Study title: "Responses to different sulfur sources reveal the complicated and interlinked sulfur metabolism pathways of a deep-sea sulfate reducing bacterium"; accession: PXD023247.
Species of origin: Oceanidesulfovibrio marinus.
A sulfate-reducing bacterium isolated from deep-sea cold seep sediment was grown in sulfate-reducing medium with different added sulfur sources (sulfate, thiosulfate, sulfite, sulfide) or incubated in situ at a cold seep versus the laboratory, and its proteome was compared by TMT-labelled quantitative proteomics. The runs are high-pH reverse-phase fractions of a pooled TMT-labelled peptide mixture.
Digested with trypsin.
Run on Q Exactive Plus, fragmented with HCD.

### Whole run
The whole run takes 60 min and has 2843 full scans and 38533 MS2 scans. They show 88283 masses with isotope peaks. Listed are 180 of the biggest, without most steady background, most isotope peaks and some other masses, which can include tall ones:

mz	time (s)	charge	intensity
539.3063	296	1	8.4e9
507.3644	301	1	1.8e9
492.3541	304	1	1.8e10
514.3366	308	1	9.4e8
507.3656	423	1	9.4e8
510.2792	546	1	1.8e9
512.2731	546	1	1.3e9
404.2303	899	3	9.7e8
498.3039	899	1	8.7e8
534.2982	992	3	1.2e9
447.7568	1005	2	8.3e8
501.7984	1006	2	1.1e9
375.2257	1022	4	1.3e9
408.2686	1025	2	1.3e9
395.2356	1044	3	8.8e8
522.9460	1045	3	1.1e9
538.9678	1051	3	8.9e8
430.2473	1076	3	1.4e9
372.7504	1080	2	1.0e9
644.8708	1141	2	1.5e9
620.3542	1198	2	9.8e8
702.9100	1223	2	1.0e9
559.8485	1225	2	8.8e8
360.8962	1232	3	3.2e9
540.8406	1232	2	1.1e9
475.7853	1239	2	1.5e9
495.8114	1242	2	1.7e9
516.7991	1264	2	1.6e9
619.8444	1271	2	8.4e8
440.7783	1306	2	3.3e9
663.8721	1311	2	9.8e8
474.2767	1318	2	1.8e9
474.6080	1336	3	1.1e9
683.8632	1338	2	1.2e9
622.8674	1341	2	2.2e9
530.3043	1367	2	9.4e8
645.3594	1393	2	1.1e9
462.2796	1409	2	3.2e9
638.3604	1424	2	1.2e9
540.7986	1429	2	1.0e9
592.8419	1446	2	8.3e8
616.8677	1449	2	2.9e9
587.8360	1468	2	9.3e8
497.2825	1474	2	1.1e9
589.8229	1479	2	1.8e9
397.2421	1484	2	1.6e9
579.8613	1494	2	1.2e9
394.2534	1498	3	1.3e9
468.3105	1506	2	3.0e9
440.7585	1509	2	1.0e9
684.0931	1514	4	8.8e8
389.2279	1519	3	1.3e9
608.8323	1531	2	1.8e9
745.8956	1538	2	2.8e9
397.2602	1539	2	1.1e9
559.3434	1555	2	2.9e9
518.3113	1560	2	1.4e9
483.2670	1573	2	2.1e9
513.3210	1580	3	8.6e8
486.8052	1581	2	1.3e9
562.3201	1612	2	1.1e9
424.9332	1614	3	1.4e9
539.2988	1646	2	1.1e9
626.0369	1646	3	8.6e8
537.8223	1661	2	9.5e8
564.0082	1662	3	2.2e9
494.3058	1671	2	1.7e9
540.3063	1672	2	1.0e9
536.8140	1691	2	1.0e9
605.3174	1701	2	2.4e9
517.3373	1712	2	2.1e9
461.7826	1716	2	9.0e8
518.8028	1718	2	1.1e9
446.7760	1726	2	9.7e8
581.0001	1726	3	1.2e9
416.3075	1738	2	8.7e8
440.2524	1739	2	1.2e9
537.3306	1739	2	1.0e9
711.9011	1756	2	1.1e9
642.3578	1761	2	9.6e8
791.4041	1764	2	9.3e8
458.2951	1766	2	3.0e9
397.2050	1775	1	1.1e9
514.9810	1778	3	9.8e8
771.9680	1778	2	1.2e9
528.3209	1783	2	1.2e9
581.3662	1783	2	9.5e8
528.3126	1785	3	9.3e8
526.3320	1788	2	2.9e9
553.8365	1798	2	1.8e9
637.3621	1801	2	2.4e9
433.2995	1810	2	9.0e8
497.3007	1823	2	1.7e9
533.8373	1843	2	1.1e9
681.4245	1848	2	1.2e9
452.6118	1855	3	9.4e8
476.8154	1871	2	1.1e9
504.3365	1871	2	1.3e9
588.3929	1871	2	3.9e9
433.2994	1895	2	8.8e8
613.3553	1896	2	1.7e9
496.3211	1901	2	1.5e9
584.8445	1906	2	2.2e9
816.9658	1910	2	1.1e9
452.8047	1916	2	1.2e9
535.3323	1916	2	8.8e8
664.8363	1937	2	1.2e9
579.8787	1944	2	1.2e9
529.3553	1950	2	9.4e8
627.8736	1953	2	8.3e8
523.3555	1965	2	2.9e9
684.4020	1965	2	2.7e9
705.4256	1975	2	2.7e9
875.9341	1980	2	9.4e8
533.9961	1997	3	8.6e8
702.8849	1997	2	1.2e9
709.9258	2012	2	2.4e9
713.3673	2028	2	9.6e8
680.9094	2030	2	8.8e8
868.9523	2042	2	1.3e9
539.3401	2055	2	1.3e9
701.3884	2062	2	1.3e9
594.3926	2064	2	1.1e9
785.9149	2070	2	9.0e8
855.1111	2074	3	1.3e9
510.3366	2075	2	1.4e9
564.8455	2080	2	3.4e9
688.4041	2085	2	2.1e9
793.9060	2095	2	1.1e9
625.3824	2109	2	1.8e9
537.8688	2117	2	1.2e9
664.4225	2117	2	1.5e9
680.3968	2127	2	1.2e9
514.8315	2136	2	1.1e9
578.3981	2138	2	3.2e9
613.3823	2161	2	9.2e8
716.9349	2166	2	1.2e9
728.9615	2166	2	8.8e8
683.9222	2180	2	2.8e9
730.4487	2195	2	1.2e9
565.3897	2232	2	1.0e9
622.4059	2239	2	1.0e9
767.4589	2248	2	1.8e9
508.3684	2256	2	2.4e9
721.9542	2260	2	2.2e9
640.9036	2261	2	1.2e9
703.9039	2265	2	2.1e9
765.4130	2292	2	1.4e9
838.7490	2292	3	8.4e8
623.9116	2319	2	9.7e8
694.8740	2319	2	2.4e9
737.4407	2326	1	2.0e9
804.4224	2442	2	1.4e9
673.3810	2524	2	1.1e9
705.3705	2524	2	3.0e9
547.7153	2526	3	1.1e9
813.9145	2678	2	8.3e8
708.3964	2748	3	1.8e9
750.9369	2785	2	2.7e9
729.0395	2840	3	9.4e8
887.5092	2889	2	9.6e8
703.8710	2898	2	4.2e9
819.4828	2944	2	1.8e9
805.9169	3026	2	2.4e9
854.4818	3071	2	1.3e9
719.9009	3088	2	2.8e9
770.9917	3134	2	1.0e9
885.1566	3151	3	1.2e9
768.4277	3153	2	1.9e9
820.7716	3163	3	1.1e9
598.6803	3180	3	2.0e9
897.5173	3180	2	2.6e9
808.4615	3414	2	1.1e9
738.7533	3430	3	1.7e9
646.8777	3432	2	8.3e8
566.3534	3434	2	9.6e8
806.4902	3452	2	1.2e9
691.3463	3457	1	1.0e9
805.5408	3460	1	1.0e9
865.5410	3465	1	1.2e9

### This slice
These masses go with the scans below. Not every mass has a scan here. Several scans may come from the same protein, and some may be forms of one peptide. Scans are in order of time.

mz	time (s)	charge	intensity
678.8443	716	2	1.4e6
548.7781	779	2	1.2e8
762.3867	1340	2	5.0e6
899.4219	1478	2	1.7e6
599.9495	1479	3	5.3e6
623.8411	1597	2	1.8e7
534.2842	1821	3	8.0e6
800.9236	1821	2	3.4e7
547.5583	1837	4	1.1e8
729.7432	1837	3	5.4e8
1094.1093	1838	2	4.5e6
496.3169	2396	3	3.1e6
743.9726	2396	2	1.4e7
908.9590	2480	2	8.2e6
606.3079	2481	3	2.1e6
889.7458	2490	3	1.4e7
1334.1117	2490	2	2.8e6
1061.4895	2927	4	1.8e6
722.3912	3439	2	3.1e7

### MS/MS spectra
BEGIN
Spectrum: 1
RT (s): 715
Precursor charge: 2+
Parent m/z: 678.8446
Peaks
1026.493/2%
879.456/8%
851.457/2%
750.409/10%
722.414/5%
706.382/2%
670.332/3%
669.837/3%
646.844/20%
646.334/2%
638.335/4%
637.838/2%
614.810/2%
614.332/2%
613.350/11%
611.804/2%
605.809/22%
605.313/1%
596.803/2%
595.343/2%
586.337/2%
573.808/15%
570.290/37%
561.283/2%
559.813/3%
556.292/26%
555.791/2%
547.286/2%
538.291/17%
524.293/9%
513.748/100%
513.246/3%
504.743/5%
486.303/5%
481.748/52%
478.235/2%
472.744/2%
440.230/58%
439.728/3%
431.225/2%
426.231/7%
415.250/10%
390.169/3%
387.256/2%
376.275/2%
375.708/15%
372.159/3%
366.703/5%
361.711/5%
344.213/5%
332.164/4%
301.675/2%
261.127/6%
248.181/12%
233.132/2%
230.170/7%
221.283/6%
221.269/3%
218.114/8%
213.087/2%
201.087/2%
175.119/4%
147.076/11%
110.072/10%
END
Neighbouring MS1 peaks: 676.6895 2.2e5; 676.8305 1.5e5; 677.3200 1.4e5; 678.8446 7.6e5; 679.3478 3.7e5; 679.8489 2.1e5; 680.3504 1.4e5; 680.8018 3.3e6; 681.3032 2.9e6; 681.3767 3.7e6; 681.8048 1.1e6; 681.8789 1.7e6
Assigned peaks: 110.072 -> immonium H; 147.076 -> y1; 201.087 -> y2-17; 218.114 -> y2; 230.170 -> tag ion; 233.132 -> internal M(ox)L-28; 261.127 -> internal M(ox)L; 332.164 -> internal M(ox)LA; 344.213 -> b1; 366.703 -> b5-18^2; 372.159 -> internal EM(ox)L-18; 375.708 -> b5^2; 387.256 -> a2; 390.169 -> internal EM(ox)L; 415.250 -> b2; 431.225 -> b6-18^2; 440.230 -> b6^2; 478.235 -> y4; 504.743 -> b7-18^2; 513.748 -> b7^2; 561.283 -> b8-18^2; 570.290 -> b8^2; 595.343 -> b4-18; 596.803 -> b9-18^2; 605.809 -> b9^2; 613.350 -> b4; 646.844 -> parent-64^2; 669.837 -> parent-18^2; 670.332 -> parent-17^2; 722.414 -> a5; 750.409 -> b5; 851.457 -> a6; 879.456 -> b6; 1026.493 -> b7
Proposed peptide: (tmt)-NAPTHEM(ox)LAQ [0.99]
Source protein: FprA family A-type flavoprotein (DQK91_13865, A0A6P1ZEH7)

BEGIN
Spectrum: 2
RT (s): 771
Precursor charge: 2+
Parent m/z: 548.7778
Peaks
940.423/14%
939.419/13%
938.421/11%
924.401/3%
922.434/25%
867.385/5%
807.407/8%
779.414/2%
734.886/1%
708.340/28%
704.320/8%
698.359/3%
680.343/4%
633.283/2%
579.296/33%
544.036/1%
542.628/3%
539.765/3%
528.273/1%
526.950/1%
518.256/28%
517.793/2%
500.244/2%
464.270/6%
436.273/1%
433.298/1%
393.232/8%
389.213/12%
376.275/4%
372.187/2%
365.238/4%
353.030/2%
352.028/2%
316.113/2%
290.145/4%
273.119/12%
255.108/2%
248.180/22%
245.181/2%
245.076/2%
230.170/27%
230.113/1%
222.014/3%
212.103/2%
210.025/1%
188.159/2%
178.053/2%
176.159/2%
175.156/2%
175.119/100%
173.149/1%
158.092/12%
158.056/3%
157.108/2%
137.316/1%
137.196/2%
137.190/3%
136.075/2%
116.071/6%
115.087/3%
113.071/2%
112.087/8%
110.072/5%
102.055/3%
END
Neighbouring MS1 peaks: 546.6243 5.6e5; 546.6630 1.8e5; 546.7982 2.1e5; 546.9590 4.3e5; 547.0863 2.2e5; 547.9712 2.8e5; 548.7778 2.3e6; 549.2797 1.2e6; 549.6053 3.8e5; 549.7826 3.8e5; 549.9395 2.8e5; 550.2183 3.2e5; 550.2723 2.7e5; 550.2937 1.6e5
Assigned peaks: 102.055 -> immonium E; 112.087 -> immonium R-17; 136.075 -> immonium Y; 157.108 -> y1-18; 158.092 -> y1-17; 175.119 -> y1; 230.170 -> tag ion; 245.076 -> internal DE; 273.119 -> y2-17; 290.145 -> y2; 316.113 -> internal ADE; 365.238 -> a1; 372.187 -> y3-17; 389.213 -> y3; 393.232 -> b1; 436.273 -> a2; 464.270 -> b2; 500.244 -> y4-18; 518.256 -> y4; 579.296 -> b3; 633.283 -> y5; 680.343 -> a4; 704.320 -> y6; 708.340 -> b4; 779.414 -> a5; 807.407 -> b5; 922.434 -> b6
Proposed peptide: (tmt)-YADEVDR [0.99]
Source protein: FprA family A-type flavoprotein (DQK91_13865, A0A6P1ZEH7)

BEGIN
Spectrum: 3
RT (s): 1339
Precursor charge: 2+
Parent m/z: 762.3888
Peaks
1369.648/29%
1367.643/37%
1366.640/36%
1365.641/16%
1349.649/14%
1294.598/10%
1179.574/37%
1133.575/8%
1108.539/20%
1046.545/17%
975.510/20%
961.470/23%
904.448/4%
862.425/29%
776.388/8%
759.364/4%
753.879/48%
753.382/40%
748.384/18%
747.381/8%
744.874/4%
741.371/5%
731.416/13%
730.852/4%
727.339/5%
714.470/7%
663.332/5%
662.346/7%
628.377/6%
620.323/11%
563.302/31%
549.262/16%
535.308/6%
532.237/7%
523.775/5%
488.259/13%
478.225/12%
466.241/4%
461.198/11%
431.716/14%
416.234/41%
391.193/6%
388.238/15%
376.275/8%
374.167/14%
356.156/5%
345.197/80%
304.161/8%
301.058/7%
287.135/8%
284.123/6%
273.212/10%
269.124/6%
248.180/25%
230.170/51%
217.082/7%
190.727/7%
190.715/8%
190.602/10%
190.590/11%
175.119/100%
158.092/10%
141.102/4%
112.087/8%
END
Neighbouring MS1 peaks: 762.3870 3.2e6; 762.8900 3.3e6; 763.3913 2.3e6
Assigned peaks: 112.087 -> immonium R-17; 158.092 -> y1-17; 175.119 -> y1; 217.082 -> internal SE; 230.170 -> tag ion; 287.135 -> y2-17; 304.161 -> y2; 345.197 -> b1; 374.167 -> y3-17; 388.238 -> a2; 391.193 -> y3; 416.234 -> b2; 461.198 -> y4-17; 478.225 -> y4; 532.237 -> y5-17; 535.308 -> a3; 549.262 -> y5; 563.302 -> b3; 620.323 -> b4; 662.346 -> y6; 748.384 -> b5; 753.382 -> parent-18^2; 753.879 -> parent-17^2; 759.364 -> y7-17; 776.388 -> y7; 862.425 -> b6; 904.448 -> y8; 961.470 -> y9; 975.510 -> b7; 1046.545 -> b8; 1108.539 -> y10; 1133.575 -> b9; 1179.574 -> y11; 1349.649 -> b11
Proposed peptide: (tmt)-DAFGQNIASSER [0.99]
Source protein: FprA family A-type flavoprotein (DQK91_13865, A0A6P1ZEH7)

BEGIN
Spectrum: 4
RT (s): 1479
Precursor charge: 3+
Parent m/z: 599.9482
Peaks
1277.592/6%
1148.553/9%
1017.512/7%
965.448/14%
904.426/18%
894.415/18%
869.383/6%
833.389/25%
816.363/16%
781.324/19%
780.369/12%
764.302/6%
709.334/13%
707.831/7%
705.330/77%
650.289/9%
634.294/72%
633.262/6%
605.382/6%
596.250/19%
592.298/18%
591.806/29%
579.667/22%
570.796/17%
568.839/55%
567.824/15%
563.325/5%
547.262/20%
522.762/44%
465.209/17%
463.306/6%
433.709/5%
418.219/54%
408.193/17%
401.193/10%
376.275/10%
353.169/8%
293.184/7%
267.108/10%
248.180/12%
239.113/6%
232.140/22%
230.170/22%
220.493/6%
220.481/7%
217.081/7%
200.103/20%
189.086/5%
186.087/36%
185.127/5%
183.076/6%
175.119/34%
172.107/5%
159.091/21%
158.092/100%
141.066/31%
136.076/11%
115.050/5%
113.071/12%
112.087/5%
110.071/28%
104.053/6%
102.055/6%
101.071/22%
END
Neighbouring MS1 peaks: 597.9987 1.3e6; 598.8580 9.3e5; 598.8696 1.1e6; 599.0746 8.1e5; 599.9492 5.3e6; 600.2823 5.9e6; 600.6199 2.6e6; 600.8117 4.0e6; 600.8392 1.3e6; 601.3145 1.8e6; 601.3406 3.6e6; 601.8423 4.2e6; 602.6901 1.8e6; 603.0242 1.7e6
Assigned peaks: 101.071 -> immonium Q; 102.055 -> immonium E; 104.053 -> immonium M; 110.071 -> immonium H; 112.087 -> immonium R-17; 158.092 -> a2; 159.091 -> immonium W; 172.107 -> internal AQ-28; 175.119 -> y1; 185.127 -> internal LA; 186.087 -> b2; 189.086 -> internal SE-28; 200.103 -> internal AQ; 217.081 -> internal SE; 232.140 -> y2; 239.113 -> internal TH; 267.108 -> internal HE; 353.169 -> y6^2; 401.193 -> y3-17; 408.193 -> y7-18^2; 418.219 -> y3; 465.209 -> internal PTHE; 547.262 -> y4; 596.250 -> internal PTHEM; 633.262 -> b6-17; 634.294 -> y5; 650.289 -> b6; 705.330 -> y6; 707.831 -> y12^2; 709.334 -> internal PTHEML; 764.302 -> b7-17; 781.324 -> b7; 816.363 -> y7-17; 833.389 -> y7; 894.415 -> b8; 904.426 -> y8; 965.448 -> b9; 1017.512 -> y9; 1148.553 -> y10; 1277.592 -> y11
Proposed peptide: NAPTHEMLAQASEWGR [0.99]
Source protein: FprA family A-type flavoprotein (DQK91_13865, A0A6P1ZEH7)

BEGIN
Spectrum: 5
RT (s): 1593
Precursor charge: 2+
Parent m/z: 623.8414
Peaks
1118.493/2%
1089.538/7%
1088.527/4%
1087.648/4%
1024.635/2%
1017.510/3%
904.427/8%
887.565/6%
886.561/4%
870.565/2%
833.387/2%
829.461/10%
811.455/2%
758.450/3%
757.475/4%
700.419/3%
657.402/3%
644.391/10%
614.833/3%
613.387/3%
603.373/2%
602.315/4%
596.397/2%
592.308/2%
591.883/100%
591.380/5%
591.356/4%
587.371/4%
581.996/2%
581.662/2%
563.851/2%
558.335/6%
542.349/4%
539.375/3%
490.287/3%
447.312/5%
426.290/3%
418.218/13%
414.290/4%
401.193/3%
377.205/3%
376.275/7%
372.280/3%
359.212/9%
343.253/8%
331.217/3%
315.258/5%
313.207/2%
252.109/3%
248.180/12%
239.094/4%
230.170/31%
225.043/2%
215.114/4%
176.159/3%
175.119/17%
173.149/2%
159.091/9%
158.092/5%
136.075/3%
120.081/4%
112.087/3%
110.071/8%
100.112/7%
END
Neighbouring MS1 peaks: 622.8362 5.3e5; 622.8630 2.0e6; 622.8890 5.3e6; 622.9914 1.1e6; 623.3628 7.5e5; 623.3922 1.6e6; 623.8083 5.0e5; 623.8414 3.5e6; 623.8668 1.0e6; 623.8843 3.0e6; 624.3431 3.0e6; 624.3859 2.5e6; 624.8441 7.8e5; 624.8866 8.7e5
Relative to scan 4, this peptide measures about 551.15 Da lighter. Recurring here: that scan's y1, y3, y7 and y8. Moved by the same mass: that scan's b8 to 343.253 (b1 here), b9 to 414.290 (b2 here).
Assigned peaks: 112.087 -> immonium R-17; 158.092 -> y1-17; 159.091 -> immonium W; 175.119 -> y1; 215.114 -> y2-17; 230.170 -> tag ion; 315.258 -> a1; 343.253 -> b1; 401.193 -> y3-17; 414.290 -> b2; 418.218 -> y3; 542.349 -> b3; 613.387 -> b4; 614.833 -> parent-18^2; 700.419 -> b5; 811.455 -> b6-18; 829.461 -> b6; 833.387 -> y7; 904.427 -> y8
Proposed peptide: (tmt)-LAQASEWGR [0.99]
Source protein: FprA family A-type flavoprotein (DQK91_13865, A0A6P1ZEH7)

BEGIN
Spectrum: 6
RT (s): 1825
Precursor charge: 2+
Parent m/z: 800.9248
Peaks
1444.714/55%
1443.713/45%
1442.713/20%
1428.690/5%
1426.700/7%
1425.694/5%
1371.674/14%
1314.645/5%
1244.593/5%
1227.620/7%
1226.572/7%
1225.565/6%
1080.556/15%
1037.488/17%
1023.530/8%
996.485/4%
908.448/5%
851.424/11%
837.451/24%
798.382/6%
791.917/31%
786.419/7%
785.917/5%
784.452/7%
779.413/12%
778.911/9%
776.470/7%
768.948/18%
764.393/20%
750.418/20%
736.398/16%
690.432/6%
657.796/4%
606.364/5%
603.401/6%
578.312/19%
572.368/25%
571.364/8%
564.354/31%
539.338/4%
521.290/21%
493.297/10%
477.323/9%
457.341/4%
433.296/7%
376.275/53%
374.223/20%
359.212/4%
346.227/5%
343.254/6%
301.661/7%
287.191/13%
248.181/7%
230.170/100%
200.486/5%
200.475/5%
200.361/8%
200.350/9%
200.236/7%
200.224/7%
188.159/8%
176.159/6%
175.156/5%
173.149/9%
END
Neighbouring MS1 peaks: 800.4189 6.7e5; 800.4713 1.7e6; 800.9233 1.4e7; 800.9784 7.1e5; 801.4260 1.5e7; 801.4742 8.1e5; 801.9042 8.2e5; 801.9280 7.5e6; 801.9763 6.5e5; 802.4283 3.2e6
Assigned peaks: 230.170 -> tag ion; 287.191 -> b1; 346.227 -> a2; 374.223 -> b2; 376.275 -> y1; 477.323 -> y2; 493.297 -> a3; 521.290 -> b3; 564.354 -> y3; 578.312 -> b4; 736.398 -> a5; 750.418 -> y5; 764.393 -> b5; 791.917 -> parent-18^2; 837.451 -> y6; 851.424 -> b6; 908.448 -> b7; 1023.530 -> y7; 1037.488 -> b8; 1080.556 -> y8; 1225.565 -> b10; 1226.572 -> b10 iso1; 1227.620 -> y9; 1314.645 -> y10
Proposed peptide: (tmt)-GSFGWSGESTK(tmt) [0.99]
Source protein: FprA family A-type flavoprotein (DQK91_13865, A0A6P1ZEH7)

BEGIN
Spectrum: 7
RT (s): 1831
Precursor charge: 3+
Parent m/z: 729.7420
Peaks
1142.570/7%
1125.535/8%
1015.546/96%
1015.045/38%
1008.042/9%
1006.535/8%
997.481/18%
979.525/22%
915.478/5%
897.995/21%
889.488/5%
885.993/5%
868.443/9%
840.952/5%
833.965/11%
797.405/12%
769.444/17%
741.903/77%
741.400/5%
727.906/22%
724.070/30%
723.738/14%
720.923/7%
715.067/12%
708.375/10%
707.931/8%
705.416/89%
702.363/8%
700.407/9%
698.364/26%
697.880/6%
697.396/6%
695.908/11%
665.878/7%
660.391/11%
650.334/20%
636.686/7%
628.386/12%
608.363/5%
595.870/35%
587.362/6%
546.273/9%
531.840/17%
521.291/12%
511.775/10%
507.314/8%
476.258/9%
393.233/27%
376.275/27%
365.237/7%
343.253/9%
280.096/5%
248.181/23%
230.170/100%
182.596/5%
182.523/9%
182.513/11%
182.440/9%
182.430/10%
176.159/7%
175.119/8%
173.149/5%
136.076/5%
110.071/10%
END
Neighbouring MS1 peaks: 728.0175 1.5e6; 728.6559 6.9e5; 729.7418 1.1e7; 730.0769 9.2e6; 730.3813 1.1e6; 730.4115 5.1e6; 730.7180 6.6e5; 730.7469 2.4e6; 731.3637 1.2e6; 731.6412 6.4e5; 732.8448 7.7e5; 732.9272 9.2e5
Assigned peaks: 136.076 -> immonium Y; 230.170 -> tag ion; 365.237 -> a1; 376.275 -> y1; 393.233 -> b1; 507.314 -> y2; 521.291 -> b2; 531.840 -> y5^2; 587.362 -> y6-17^2; 595.870 -> y6^2; 608.363 -> y3; 650.334 -> b3; 660.391 -> y7^2; 695.908 -> y8^2; 705.416 -> y4; 723.738 -> parent-18^3; 724.070 -> parent-17^3; 741.903 -> b8^2; 769.444 -> y9^2; 797.405 -> b4; 833.965 -> y10^2; 840.952 -> b10^2; 868.443 -> b5; 889.488 -> y11-17^2; 897.995 -> y11^2; 997.481 -> b6; 1125.535 -> b7
Proposed peptide: (tmt)-YQEFAEQK(tmt)PTMK(tmt) [0.99]
Source protein: FprA family A-type flavoprotein (DQK91_13865, A0A6P1ZEH7)

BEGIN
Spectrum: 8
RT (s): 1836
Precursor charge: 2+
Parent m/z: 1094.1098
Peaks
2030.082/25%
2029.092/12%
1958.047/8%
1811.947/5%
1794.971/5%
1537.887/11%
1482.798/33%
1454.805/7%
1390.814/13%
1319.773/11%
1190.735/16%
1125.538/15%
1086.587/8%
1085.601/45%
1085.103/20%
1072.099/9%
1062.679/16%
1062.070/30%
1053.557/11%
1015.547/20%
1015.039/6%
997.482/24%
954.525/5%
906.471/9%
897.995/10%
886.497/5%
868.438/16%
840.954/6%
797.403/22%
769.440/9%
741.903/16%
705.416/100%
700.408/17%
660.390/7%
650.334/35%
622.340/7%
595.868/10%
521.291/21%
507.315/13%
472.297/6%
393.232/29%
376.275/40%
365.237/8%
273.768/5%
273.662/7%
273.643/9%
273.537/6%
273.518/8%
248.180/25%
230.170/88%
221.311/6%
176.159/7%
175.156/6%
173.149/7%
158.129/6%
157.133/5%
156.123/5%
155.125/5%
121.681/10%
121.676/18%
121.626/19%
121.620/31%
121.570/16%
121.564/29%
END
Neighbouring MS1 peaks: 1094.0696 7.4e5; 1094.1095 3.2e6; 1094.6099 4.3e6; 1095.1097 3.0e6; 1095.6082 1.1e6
The same neutral mass as scan 7, at another charge and at about the same time. Recurring here: scan 7's b10^2, y1, y2, y4, y6^2, y7^2, y9^2 and y11^2.
Assigned peaks: 230.170 -> tag ion; 365.237 -> a1; 376.275 -> y1; 393.232 -> b1; 507.315 -> y2; 521.291 -> b2; 595.868 -> y6^2; 622.340 -> a3; 650.334 -> b3; 660.390 -> y7^2; 705.416 -> y4; 741.903 -> b8^2; 769.440 -> y9^2; 797.403 -> b4; 840.954 -> b10^2; 868.438 -> b5; 897.995 -> y11^2; 906.471 -> b11^2; 997.482 -> b6; 1062.679 -> y5; 1085.103 -> parent-18^2; 1085.601 -> parent-17^2; 1125.538 -> b7; 1190.735 -> y6; 1319.773 -> y7; 1390.814 -> y8; 1454.805 -> a8; 1482.798 -> b8; 1537.887 -> y9; 1794.971 -> y11; 1811.947 -> b11
Proposed peptide: (tmt)-YQEFAEQK(tmt)PTMK(tmt) [0.99]
Source protein: FprA family A-type flavoprotein (DQK91_13865, A0A6P1ZEH7)

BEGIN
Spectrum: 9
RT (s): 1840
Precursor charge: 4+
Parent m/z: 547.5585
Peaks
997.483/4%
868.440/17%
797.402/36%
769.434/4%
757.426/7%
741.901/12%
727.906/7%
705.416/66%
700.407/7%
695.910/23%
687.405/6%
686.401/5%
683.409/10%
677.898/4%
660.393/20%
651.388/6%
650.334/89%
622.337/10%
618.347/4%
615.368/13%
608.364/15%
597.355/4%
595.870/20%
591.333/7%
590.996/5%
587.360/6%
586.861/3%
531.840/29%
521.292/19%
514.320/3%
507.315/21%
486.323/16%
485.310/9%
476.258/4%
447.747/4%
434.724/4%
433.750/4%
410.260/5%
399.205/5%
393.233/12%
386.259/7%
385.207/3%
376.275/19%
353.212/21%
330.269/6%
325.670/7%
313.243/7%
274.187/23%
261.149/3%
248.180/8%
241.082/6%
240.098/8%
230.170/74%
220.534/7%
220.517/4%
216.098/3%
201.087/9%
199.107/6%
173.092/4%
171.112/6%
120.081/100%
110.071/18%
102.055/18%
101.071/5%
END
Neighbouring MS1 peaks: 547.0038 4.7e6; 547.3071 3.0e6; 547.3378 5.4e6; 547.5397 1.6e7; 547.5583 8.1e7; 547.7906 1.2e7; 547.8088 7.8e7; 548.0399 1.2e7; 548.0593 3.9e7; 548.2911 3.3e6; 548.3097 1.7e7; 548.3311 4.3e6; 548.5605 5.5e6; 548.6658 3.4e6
Same neutral mass as scan 8, in a different charge state and at about the same time. The peaks in common include that scan's b5, b6, b8^2, y1, y2, y4, y6^2 and y7^2.
Assigned peaks: 101.071 -> immonium Q; 102.055 -> immonium E; 120.081 -> immonium F; 171.112 -> internal PT-28; 173.092 -> internal AE-28; 199.107 -> internal PT; 201.087 -> internal AE; 230.170 -> tag ion; 353.212 -> y4^2; 376.275 -> y1; 393.233 -> b1; 486.323 -> internal QK(tmt); 507.315 -> y2; 521.292 -> b2; 531.840 -> y5^2; 586.861 -> y6-18^2; 587.360 -> y6-17^2; 591.333 -> y3-17; 595.870 -> y6^2; 597.355 -> internal EQK(tmt)-18; 608.364 -> y3; 615.368 -> internal EQK(tmt); 622.337 -> a3; 650.334 -> b3; 651.388 -> y7-18^2; 660.393 -> y7^2; 686.401 -> internal AEQK(tmt); 687.405 -> y4-18; 695.910 -> y8^2; 705.416 -> y4; 741.901 -> b8^2; 797.402 -> b4; 868.440 -> b5; 997.483 -> b6
Proposed peptide: (tmt)-YQEFAEQK(tmt)PTMK(tmt) [0.99]
Source protein: FprA family A-type flavoprotein (DQK91_13865, A0A6P1ZEH7)

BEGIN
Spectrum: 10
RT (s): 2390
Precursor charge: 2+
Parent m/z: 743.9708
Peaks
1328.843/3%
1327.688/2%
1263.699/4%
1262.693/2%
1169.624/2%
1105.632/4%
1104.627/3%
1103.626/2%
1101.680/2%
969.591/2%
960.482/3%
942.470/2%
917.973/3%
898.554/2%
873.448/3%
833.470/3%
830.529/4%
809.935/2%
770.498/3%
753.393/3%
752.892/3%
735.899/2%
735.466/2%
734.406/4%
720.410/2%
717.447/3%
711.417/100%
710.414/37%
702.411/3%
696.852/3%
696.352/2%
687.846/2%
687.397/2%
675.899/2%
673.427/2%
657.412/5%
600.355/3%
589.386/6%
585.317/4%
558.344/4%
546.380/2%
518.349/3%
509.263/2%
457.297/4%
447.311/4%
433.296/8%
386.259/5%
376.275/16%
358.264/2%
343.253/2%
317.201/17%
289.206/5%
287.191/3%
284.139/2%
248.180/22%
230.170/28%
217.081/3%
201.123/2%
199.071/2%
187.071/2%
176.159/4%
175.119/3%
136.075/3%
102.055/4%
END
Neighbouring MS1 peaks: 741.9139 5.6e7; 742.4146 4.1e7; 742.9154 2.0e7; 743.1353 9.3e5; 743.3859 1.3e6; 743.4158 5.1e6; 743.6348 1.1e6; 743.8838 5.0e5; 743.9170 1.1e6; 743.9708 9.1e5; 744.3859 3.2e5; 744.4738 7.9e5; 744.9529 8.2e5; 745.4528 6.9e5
Assigned peaks: 230.170 -> tag ion; 287.191 -> b1; 358.264 -> a2; 376.275 -> y1; 386.259 -> b2; 447.311 -> y2; 457.297 -> b3; 518.349 -> y3; 558.344 -> b4; 589.386 -> y4; 657.412 -> b5; 717.447 -> y5; 770.498 -> b6; 830.529 -> y6; 898.554 -> b7; 969.591 -> b8; 1101.680 -> y9
Proposed peptide: (tmt)-GVATVLQAAAK(tmt) [0.99]
Source protein: Electron transfer flavoprotein subunit beta (DQK91_07985, A0A6P1ZKR4)

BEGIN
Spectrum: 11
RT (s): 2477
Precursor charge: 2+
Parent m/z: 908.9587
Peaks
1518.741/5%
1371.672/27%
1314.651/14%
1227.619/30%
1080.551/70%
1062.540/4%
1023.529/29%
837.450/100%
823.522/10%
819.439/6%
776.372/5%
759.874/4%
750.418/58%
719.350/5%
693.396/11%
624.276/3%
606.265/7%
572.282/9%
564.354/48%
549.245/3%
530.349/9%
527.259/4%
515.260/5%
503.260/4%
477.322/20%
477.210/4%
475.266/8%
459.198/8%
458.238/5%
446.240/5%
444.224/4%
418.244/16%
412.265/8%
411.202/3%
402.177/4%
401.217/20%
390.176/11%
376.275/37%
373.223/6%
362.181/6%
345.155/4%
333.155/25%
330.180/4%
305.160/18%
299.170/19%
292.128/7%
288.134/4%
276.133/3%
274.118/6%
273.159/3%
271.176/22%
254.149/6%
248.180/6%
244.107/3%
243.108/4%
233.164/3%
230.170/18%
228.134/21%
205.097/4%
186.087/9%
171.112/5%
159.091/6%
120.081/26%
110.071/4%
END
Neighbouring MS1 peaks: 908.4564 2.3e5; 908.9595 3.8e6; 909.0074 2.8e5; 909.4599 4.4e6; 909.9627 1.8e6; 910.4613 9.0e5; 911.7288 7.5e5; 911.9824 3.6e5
Against scan 6, the neutral mass is about 216.07 Da heavier. The peaks in common include scan 6's y2, y3, y5, y6, y7, y8, y9 and y10. Shifted by that mass: scan 6's b1 to 503.260 (b6 here).
Assigned peaks: 120.081 -> immonium F; 159.091 -> immonium W; 171.112 -> b2; 186.087 -> internal GGA; 205.097 -> internal FG; 228.134 -> b3; 230.170 -> tag ion; 244.107 -> internal GW; 271.176 -> a4; 274.118 -> internal WS; 276.133 -> internal GAF; 292.128 -> internal FGS; 299.170 -> b4; 333.155 -> internal GGAF; 376.275 -> y1; 418.244 -> a5; 446.240 -> b5; 475.266 -> a6; 477.322 -> y2; 503.260 -> b6; 564.354 -> y3; 572.282 -> b7-18; 693.396 -> y4; 719.350 -> b8-18; 750.418 -> y5; 759.874 -> y12^2; 776.372 -> b9-18; 819.439 -> y6-18; 837.450 -> y6; 1023.529 -> y7; 1062.540 -> y8-18; 1080.551 -> y8; 1227.619 -> y9; 1314.651 -> y10; 1371.672 -> y11; 1518.741 -> y12
Proposed peptide: IGGAFGSFGWSGESTK(tmt) [0.99]
Source protein: FprA family A-type flavoprotein (DQK91_13865, A0A6P1ZEH7)

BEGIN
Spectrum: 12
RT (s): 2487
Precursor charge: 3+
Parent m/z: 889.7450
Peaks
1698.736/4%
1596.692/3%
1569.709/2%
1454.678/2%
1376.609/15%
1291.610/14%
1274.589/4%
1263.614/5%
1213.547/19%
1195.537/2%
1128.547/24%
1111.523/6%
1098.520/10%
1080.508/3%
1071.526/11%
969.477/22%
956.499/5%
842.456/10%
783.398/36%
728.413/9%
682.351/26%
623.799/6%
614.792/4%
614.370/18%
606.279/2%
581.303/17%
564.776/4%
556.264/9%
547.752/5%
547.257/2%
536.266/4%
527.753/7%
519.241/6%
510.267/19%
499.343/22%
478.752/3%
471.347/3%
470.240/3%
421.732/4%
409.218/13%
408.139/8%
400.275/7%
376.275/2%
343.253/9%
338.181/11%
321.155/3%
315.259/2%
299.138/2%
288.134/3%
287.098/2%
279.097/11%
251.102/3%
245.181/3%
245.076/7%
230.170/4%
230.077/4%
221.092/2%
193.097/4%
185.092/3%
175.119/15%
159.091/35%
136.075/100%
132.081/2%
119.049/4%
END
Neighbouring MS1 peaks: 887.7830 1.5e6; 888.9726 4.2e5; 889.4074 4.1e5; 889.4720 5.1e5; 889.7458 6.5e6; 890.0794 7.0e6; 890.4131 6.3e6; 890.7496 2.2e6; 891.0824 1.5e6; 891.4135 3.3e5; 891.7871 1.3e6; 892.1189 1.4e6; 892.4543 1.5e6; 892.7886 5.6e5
Assigned peaks: 136.075 -> immonium Y; 159.091 -> immonium W; 175.119 -> y1; 193.097 -> internal GY-28; 221.092 -> internal GY; 230.077 -> internal DN; 230.170 -> tag ion; 245.076 -> internal DE; 251.102 -> internal YD-28; 279.097 -> internal YD; 287.098 -> internal NDG; 288.134 -> internal WT; 315.259 -> a1; 321.155 -> y2-17; 338.181 -> y2; 343.253 -> b1; 400.275 -> b2; 408.139 -> internal YDE; 409.218 -> y3; 471.347 -> a3; 499.343 -> b3; 510.267 -> y4; 581.303 -> y5; 614.370 -> b4; 682.351 -> y6; 728.413 -> b5; 783.398 -> y7; 842.456 -> b6; 956.499 -> b7; 969.477 -> y8; 1071.526 -> b8; 1080.508 -> y9-18; 1098.520 -> y9; 1111.523 -> b9-17; 1128.547 -> b9; 1195.537 -> y10-18; 1213.547 -> y10; 1263.614 -> a10; 1274.589 -> b10-17; 1291.610 -> b10; 1376.609 -> y11; 1454.678 -> b11; 1569.709 -> b12; 1596.692 -> y13; 1698.736 -> b13
Proposed peptide: (tmt)-IGVDNNNDGYYDEWTTATAYR [0.99]
Source protein: Glycine zipper domain-containing protein (DQK91_13660, A0A6P1ZDX4)

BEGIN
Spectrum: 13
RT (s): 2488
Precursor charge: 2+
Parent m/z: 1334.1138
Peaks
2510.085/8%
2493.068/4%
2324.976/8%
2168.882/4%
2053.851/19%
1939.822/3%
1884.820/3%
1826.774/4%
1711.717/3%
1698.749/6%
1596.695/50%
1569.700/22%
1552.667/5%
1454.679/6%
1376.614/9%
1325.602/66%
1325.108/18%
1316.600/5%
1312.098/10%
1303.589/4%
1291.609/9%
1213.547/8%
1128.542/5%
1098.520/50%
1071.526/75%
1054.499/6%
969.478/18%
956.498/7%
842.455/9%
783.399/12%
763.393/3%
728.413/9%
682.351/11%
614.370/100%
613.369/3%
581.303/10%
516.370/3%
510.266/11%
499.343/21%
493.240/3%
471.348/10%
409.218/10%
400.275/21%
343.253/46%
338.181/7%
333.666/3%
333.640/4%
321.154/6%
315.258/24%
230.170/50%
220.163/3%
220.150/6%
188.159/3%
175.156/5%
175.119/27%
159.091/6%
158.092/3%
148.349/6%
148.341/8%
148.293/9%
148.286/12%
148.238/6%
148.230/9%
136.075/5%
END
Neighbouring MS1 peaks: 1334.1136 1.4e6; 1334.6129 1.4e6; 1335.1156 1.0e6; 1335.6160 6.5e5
Same neutral mass as scan 12, in a different charge state and at about the same time. Shared peaks include scan 12's y5, y6, y7, y8, y9, y10, y11 and y13.
Assigned peaks: 136.075 -> immonium Y; 158.092 -> y1-17; 159.091 -> immonium W; 175.119 -> y1; 230.170 -> tag ion; 315.258 -> a1; 321.154 -> y2-17; 338.181 -> y2; 343.253 -> b1; 400.275 -> b2; 409.218 -> y3; 471.348 -> a3; 493.240 -> y4-17; 499.343 -> b3; 510.266 -> y4; 581.303 -> y5; 614.370 -> b4; 682.351 -> y6; 728.413 -> b5; 783.399 -> y7; 842.455 -> b6; 956.498 -> b7; 969.478 -> y8; 1054.499 -> b8-17; 1071.526 -> b8; 1098.520 -> y9; 1128.542 -> b9; 1213.547 -> y10; 1291.609 -> b10; 1325.108 -> parent-18^2; 1325.602 -> parent-17^2; 1376.614 -> y11; 1454.679 -> b11; 1552.667 -> b12-17; 1569.700 -> b12; 1596.695 -> y13; 1698.749 -> b13; 1711.717 -> y14; 1884.820 -> b14; 1939.822 -> y16; 2053.851 -> y17; 2168.882 -> y18; 2324.976 -> y20
Proposed peptide: (tmt)-IGVDNNNDGYYDEWTTATAYR [0.99]
Source protein: Glycine zipper domain-containing protein (DQK91_13660, A0A6P1ZDX4)

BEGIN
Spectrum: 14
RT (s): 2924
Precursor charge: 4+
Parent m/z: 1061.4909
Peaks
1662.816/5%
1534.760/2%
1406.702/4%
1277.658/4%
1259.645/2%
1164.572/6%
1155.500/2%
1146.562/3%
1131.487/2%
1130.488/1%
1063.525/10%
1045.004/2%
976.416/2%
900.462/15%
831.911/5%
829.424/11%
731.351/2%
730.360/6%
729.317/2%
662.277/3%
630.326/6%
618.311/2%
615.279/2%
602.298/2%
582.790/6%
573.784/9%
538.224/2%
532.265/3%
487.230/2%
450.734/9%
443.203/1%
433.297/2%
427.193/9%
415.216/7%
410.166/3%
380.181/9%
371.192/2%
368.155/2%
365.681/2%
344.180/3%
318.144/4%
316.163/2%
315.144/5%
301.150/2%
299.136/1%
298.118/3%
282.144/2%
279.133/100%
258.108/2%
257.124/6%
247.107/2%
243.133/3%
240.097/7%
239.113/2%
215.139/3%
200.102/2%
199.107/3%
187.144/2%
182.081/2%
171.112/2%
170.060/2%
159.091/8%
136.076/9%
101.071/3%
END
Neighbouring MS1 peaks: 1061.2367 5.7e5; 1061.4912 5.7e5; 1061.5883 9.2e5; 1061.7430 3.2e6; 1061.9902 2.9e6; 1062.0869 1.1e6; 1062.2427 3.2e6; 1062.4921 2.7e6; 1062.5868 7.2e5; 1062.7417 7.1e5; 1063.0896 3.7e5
Assigned peaks: 101.071 -> immonium Q; 136.076 -> immonium Y; 159.091 -> immonium W; 171.112 -> internal VA; 182.081 -> y1; 187.144 -> internal TL-28; 199.107 -> internal PT; 200.102 -> internal QA; 215.139 -> internal TL; 240.097 -> internal QE-18; 243.133 -> internal LE; 257.124 -> internal QQ; 258.108 -> internal QE; 279.133 -> y2; 299.136 -> internal PSN; 301.150 -> internal QAT; 315.144 -> internal QW; 344.180 -> internal TLE; 371.192 -> internal LEQ; 380.181 -> y3; 427.193 -> internal QPSN; 443.203 -> internal QWQ; 487.230 -> internal WQAT; 602.298 -> b3; 615.279 -> internal PTTWE; 662.277 -> internal PDTGYQ; 729.317 -> internal PTTWEN; 730.360 -> b4; 829.424 -> b5; 900.462 -> b6; 1063.525 -> b7; 1146.562 -> b8-18; 1164.572 -> b8; 1259.645 -> b9-18; 1277.658 -> b9; 1406.702 -> b10; 1534.760 -> b11; 1662.816 -> b12
Proposed peptide: (tmt)-DQEQVAYTLEQQPSNQPTTWENPDTGYQWQATPY [0.90]
Source protein: Glycine zipper domain-containing protein (DQK91_13660, A0A6P1ZDX4)

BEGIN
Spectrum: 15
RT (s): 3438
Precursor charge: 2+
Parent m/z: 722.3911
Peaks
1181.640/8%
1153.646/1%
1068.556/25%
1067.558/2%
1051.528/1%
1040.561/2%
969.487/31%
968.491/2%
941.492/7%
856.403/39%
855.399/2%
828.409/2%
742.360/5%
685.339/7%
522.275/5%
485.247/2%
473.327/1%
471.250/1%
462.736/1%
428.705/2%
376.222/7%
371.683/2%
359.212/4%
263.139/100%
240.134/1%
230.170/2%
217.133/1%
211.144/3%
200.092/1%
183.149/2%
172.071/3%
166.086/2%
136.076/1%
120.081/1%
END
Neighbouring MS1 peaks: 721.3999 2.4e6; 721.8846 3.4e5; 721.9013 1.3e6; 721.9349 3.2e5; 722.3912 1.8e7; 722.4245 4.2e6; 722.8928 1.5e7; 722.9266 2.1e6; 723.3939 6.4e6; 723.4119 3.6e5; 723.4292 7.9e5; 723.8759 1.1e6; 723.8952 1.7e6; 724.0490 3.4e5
Assigned peaks: 120.081 -> immonium F; 136.076 -> immonium Y; 166.086 -> y1; 172.071 -> internal GN; 183.149 -> internal LP-28; 211.144 -> internal LP; 230.170 -> tag ion; 263.139 -> y2; 359.212 -> b1; 376.222 -> y3; 522.275 -> b2; 685.339 -> b3; 742.360 -> b4; 828.409 -> a5; 856.403 -> b5; 941.492 -> a6; 969.487 -> b6; 1040.561 -> a7; 1051.528 -> b7-17; 1068.556 -> b7; 1153.646 -> a8; 1181.640 -> b8
Proposed peptide: (tmt)-EYYGNIVLPF [0.99]
Source protein: FprA family A-type flavoprotein (DQK91_13865, A0A6P1ZEH7)

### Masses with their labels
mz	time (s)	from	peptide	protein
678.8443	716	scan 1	(tmt)-NAPTHEM(ox)LAQ	FprA family A-type flavoprotein (A0A6P1ZEH7)
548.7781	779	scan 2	(tmt)-YADEVDR	FprA family A-type flavoprotein (A0A6P1ZEH7)
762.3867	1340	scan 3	(tmt)-DAFGQNIASSER	FprA family A-type flavoprotein (A0A6P1ZEH7)
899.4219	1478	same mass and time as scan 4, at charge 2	NAPTHEMLAQASEWGR	FprA family A-type flavoprotein (A0A6P1ZEH7)
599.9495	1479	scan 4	NAPTHEMLAQASEWGR	FprA family A-type flavoprotein (A0A6P1ZEH7)
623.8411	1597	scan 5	(tmt)-LAQASEWGR	FprA family A-type flavoprotein (A0A6P1ZEH7)
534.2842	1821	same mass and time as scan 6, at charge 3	(tmt)-GSFGWSGESTK(tmt)	FprA family A-type flavoprotein (A0A6P1ZEH7)
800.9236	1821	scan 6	(tmt)-GSFGWSGESTK(tmt)	FprA family A-type flavoprotein (A0A6P1ZEH7)
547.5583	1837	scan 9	(tmt)-YQEFAEQK(tmt)PTMK(tmt)	FprA family A-type flavoprotein (A0A6P1ZEH7)
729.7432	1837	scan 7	(tmt)-YQEFAEQK(tmt)PTMK(tmt)	FprA family A-type flavoprotein (A0A6P1ZEH7)
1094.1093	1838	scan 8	(tmt)-YQEFAEQK(tmt)PTMK(tmt)	FprA family A-type flavoprotein (A0A6P1ZEH7)
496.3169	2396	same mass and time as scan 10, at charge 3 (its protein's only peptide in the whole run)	(tmt)-GVATVLQAAAK(tmt)	Electron transfer flavoprotein subunit beta (A0A6P1ZKR4) (rests on one peptide)
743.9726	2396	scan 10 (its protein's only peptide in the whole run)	(tmt)-GVATVLQAAAK(tmt)	Electron transfer flavoprotein subunit beta (A0A6P1ZKR4) (rests on one peptide)
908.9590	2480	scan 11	IGGAFGSFGWSGESTK(tmt)	FprA family A-type flavoprotein (A0A6P1ZEH7)
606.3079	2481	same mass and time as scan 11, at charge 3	IGGAFGSFGWSGESTK(tmt)	FprA family A-type flavoprotein (A0A6P1ZEH7)
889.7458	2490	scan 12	(tmt)-IGVDNNNDGYYDEWTTATAYR	Glycine zipper domain-containing protein (A0A6P1ZDX4)
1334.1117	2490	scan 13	(tmt)-IGVDNNNDGYYDEWTTATAYR	Glycine zipper domain-containing protein (A0A6P1ZDX4)
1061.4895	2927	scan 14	(tmt)-DQEQVAYTLEQQPSNQPTTWENPDTGYQWQATPY	Glycine zipper domain-containing protein (A0A6P1ZDX4)
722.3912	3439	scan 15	(tmt)-EYYGNIVLPF	FprA family A-type flavoprotein (A0A6P1ZEH7)

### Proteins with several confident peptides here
- Scans 1, 2, 3, 4, 5, 6, 7, 8, 9, 11 and 15: 9 peptides of FprA family A-type flavoprotein (DQK91_13865, A0A6P1ZEH7). These scans cover residues 167-185, 194-203, 244-255, 339-354 and 376-391 of its 403 residues.
- Scans 12, 13 and 14: 2 peptides of Glycine zipper domain-containing protein (DQK91_13660, A0A6P1ZDX4). These scans cover residues 81-114 and 129-149 of its 161 residues.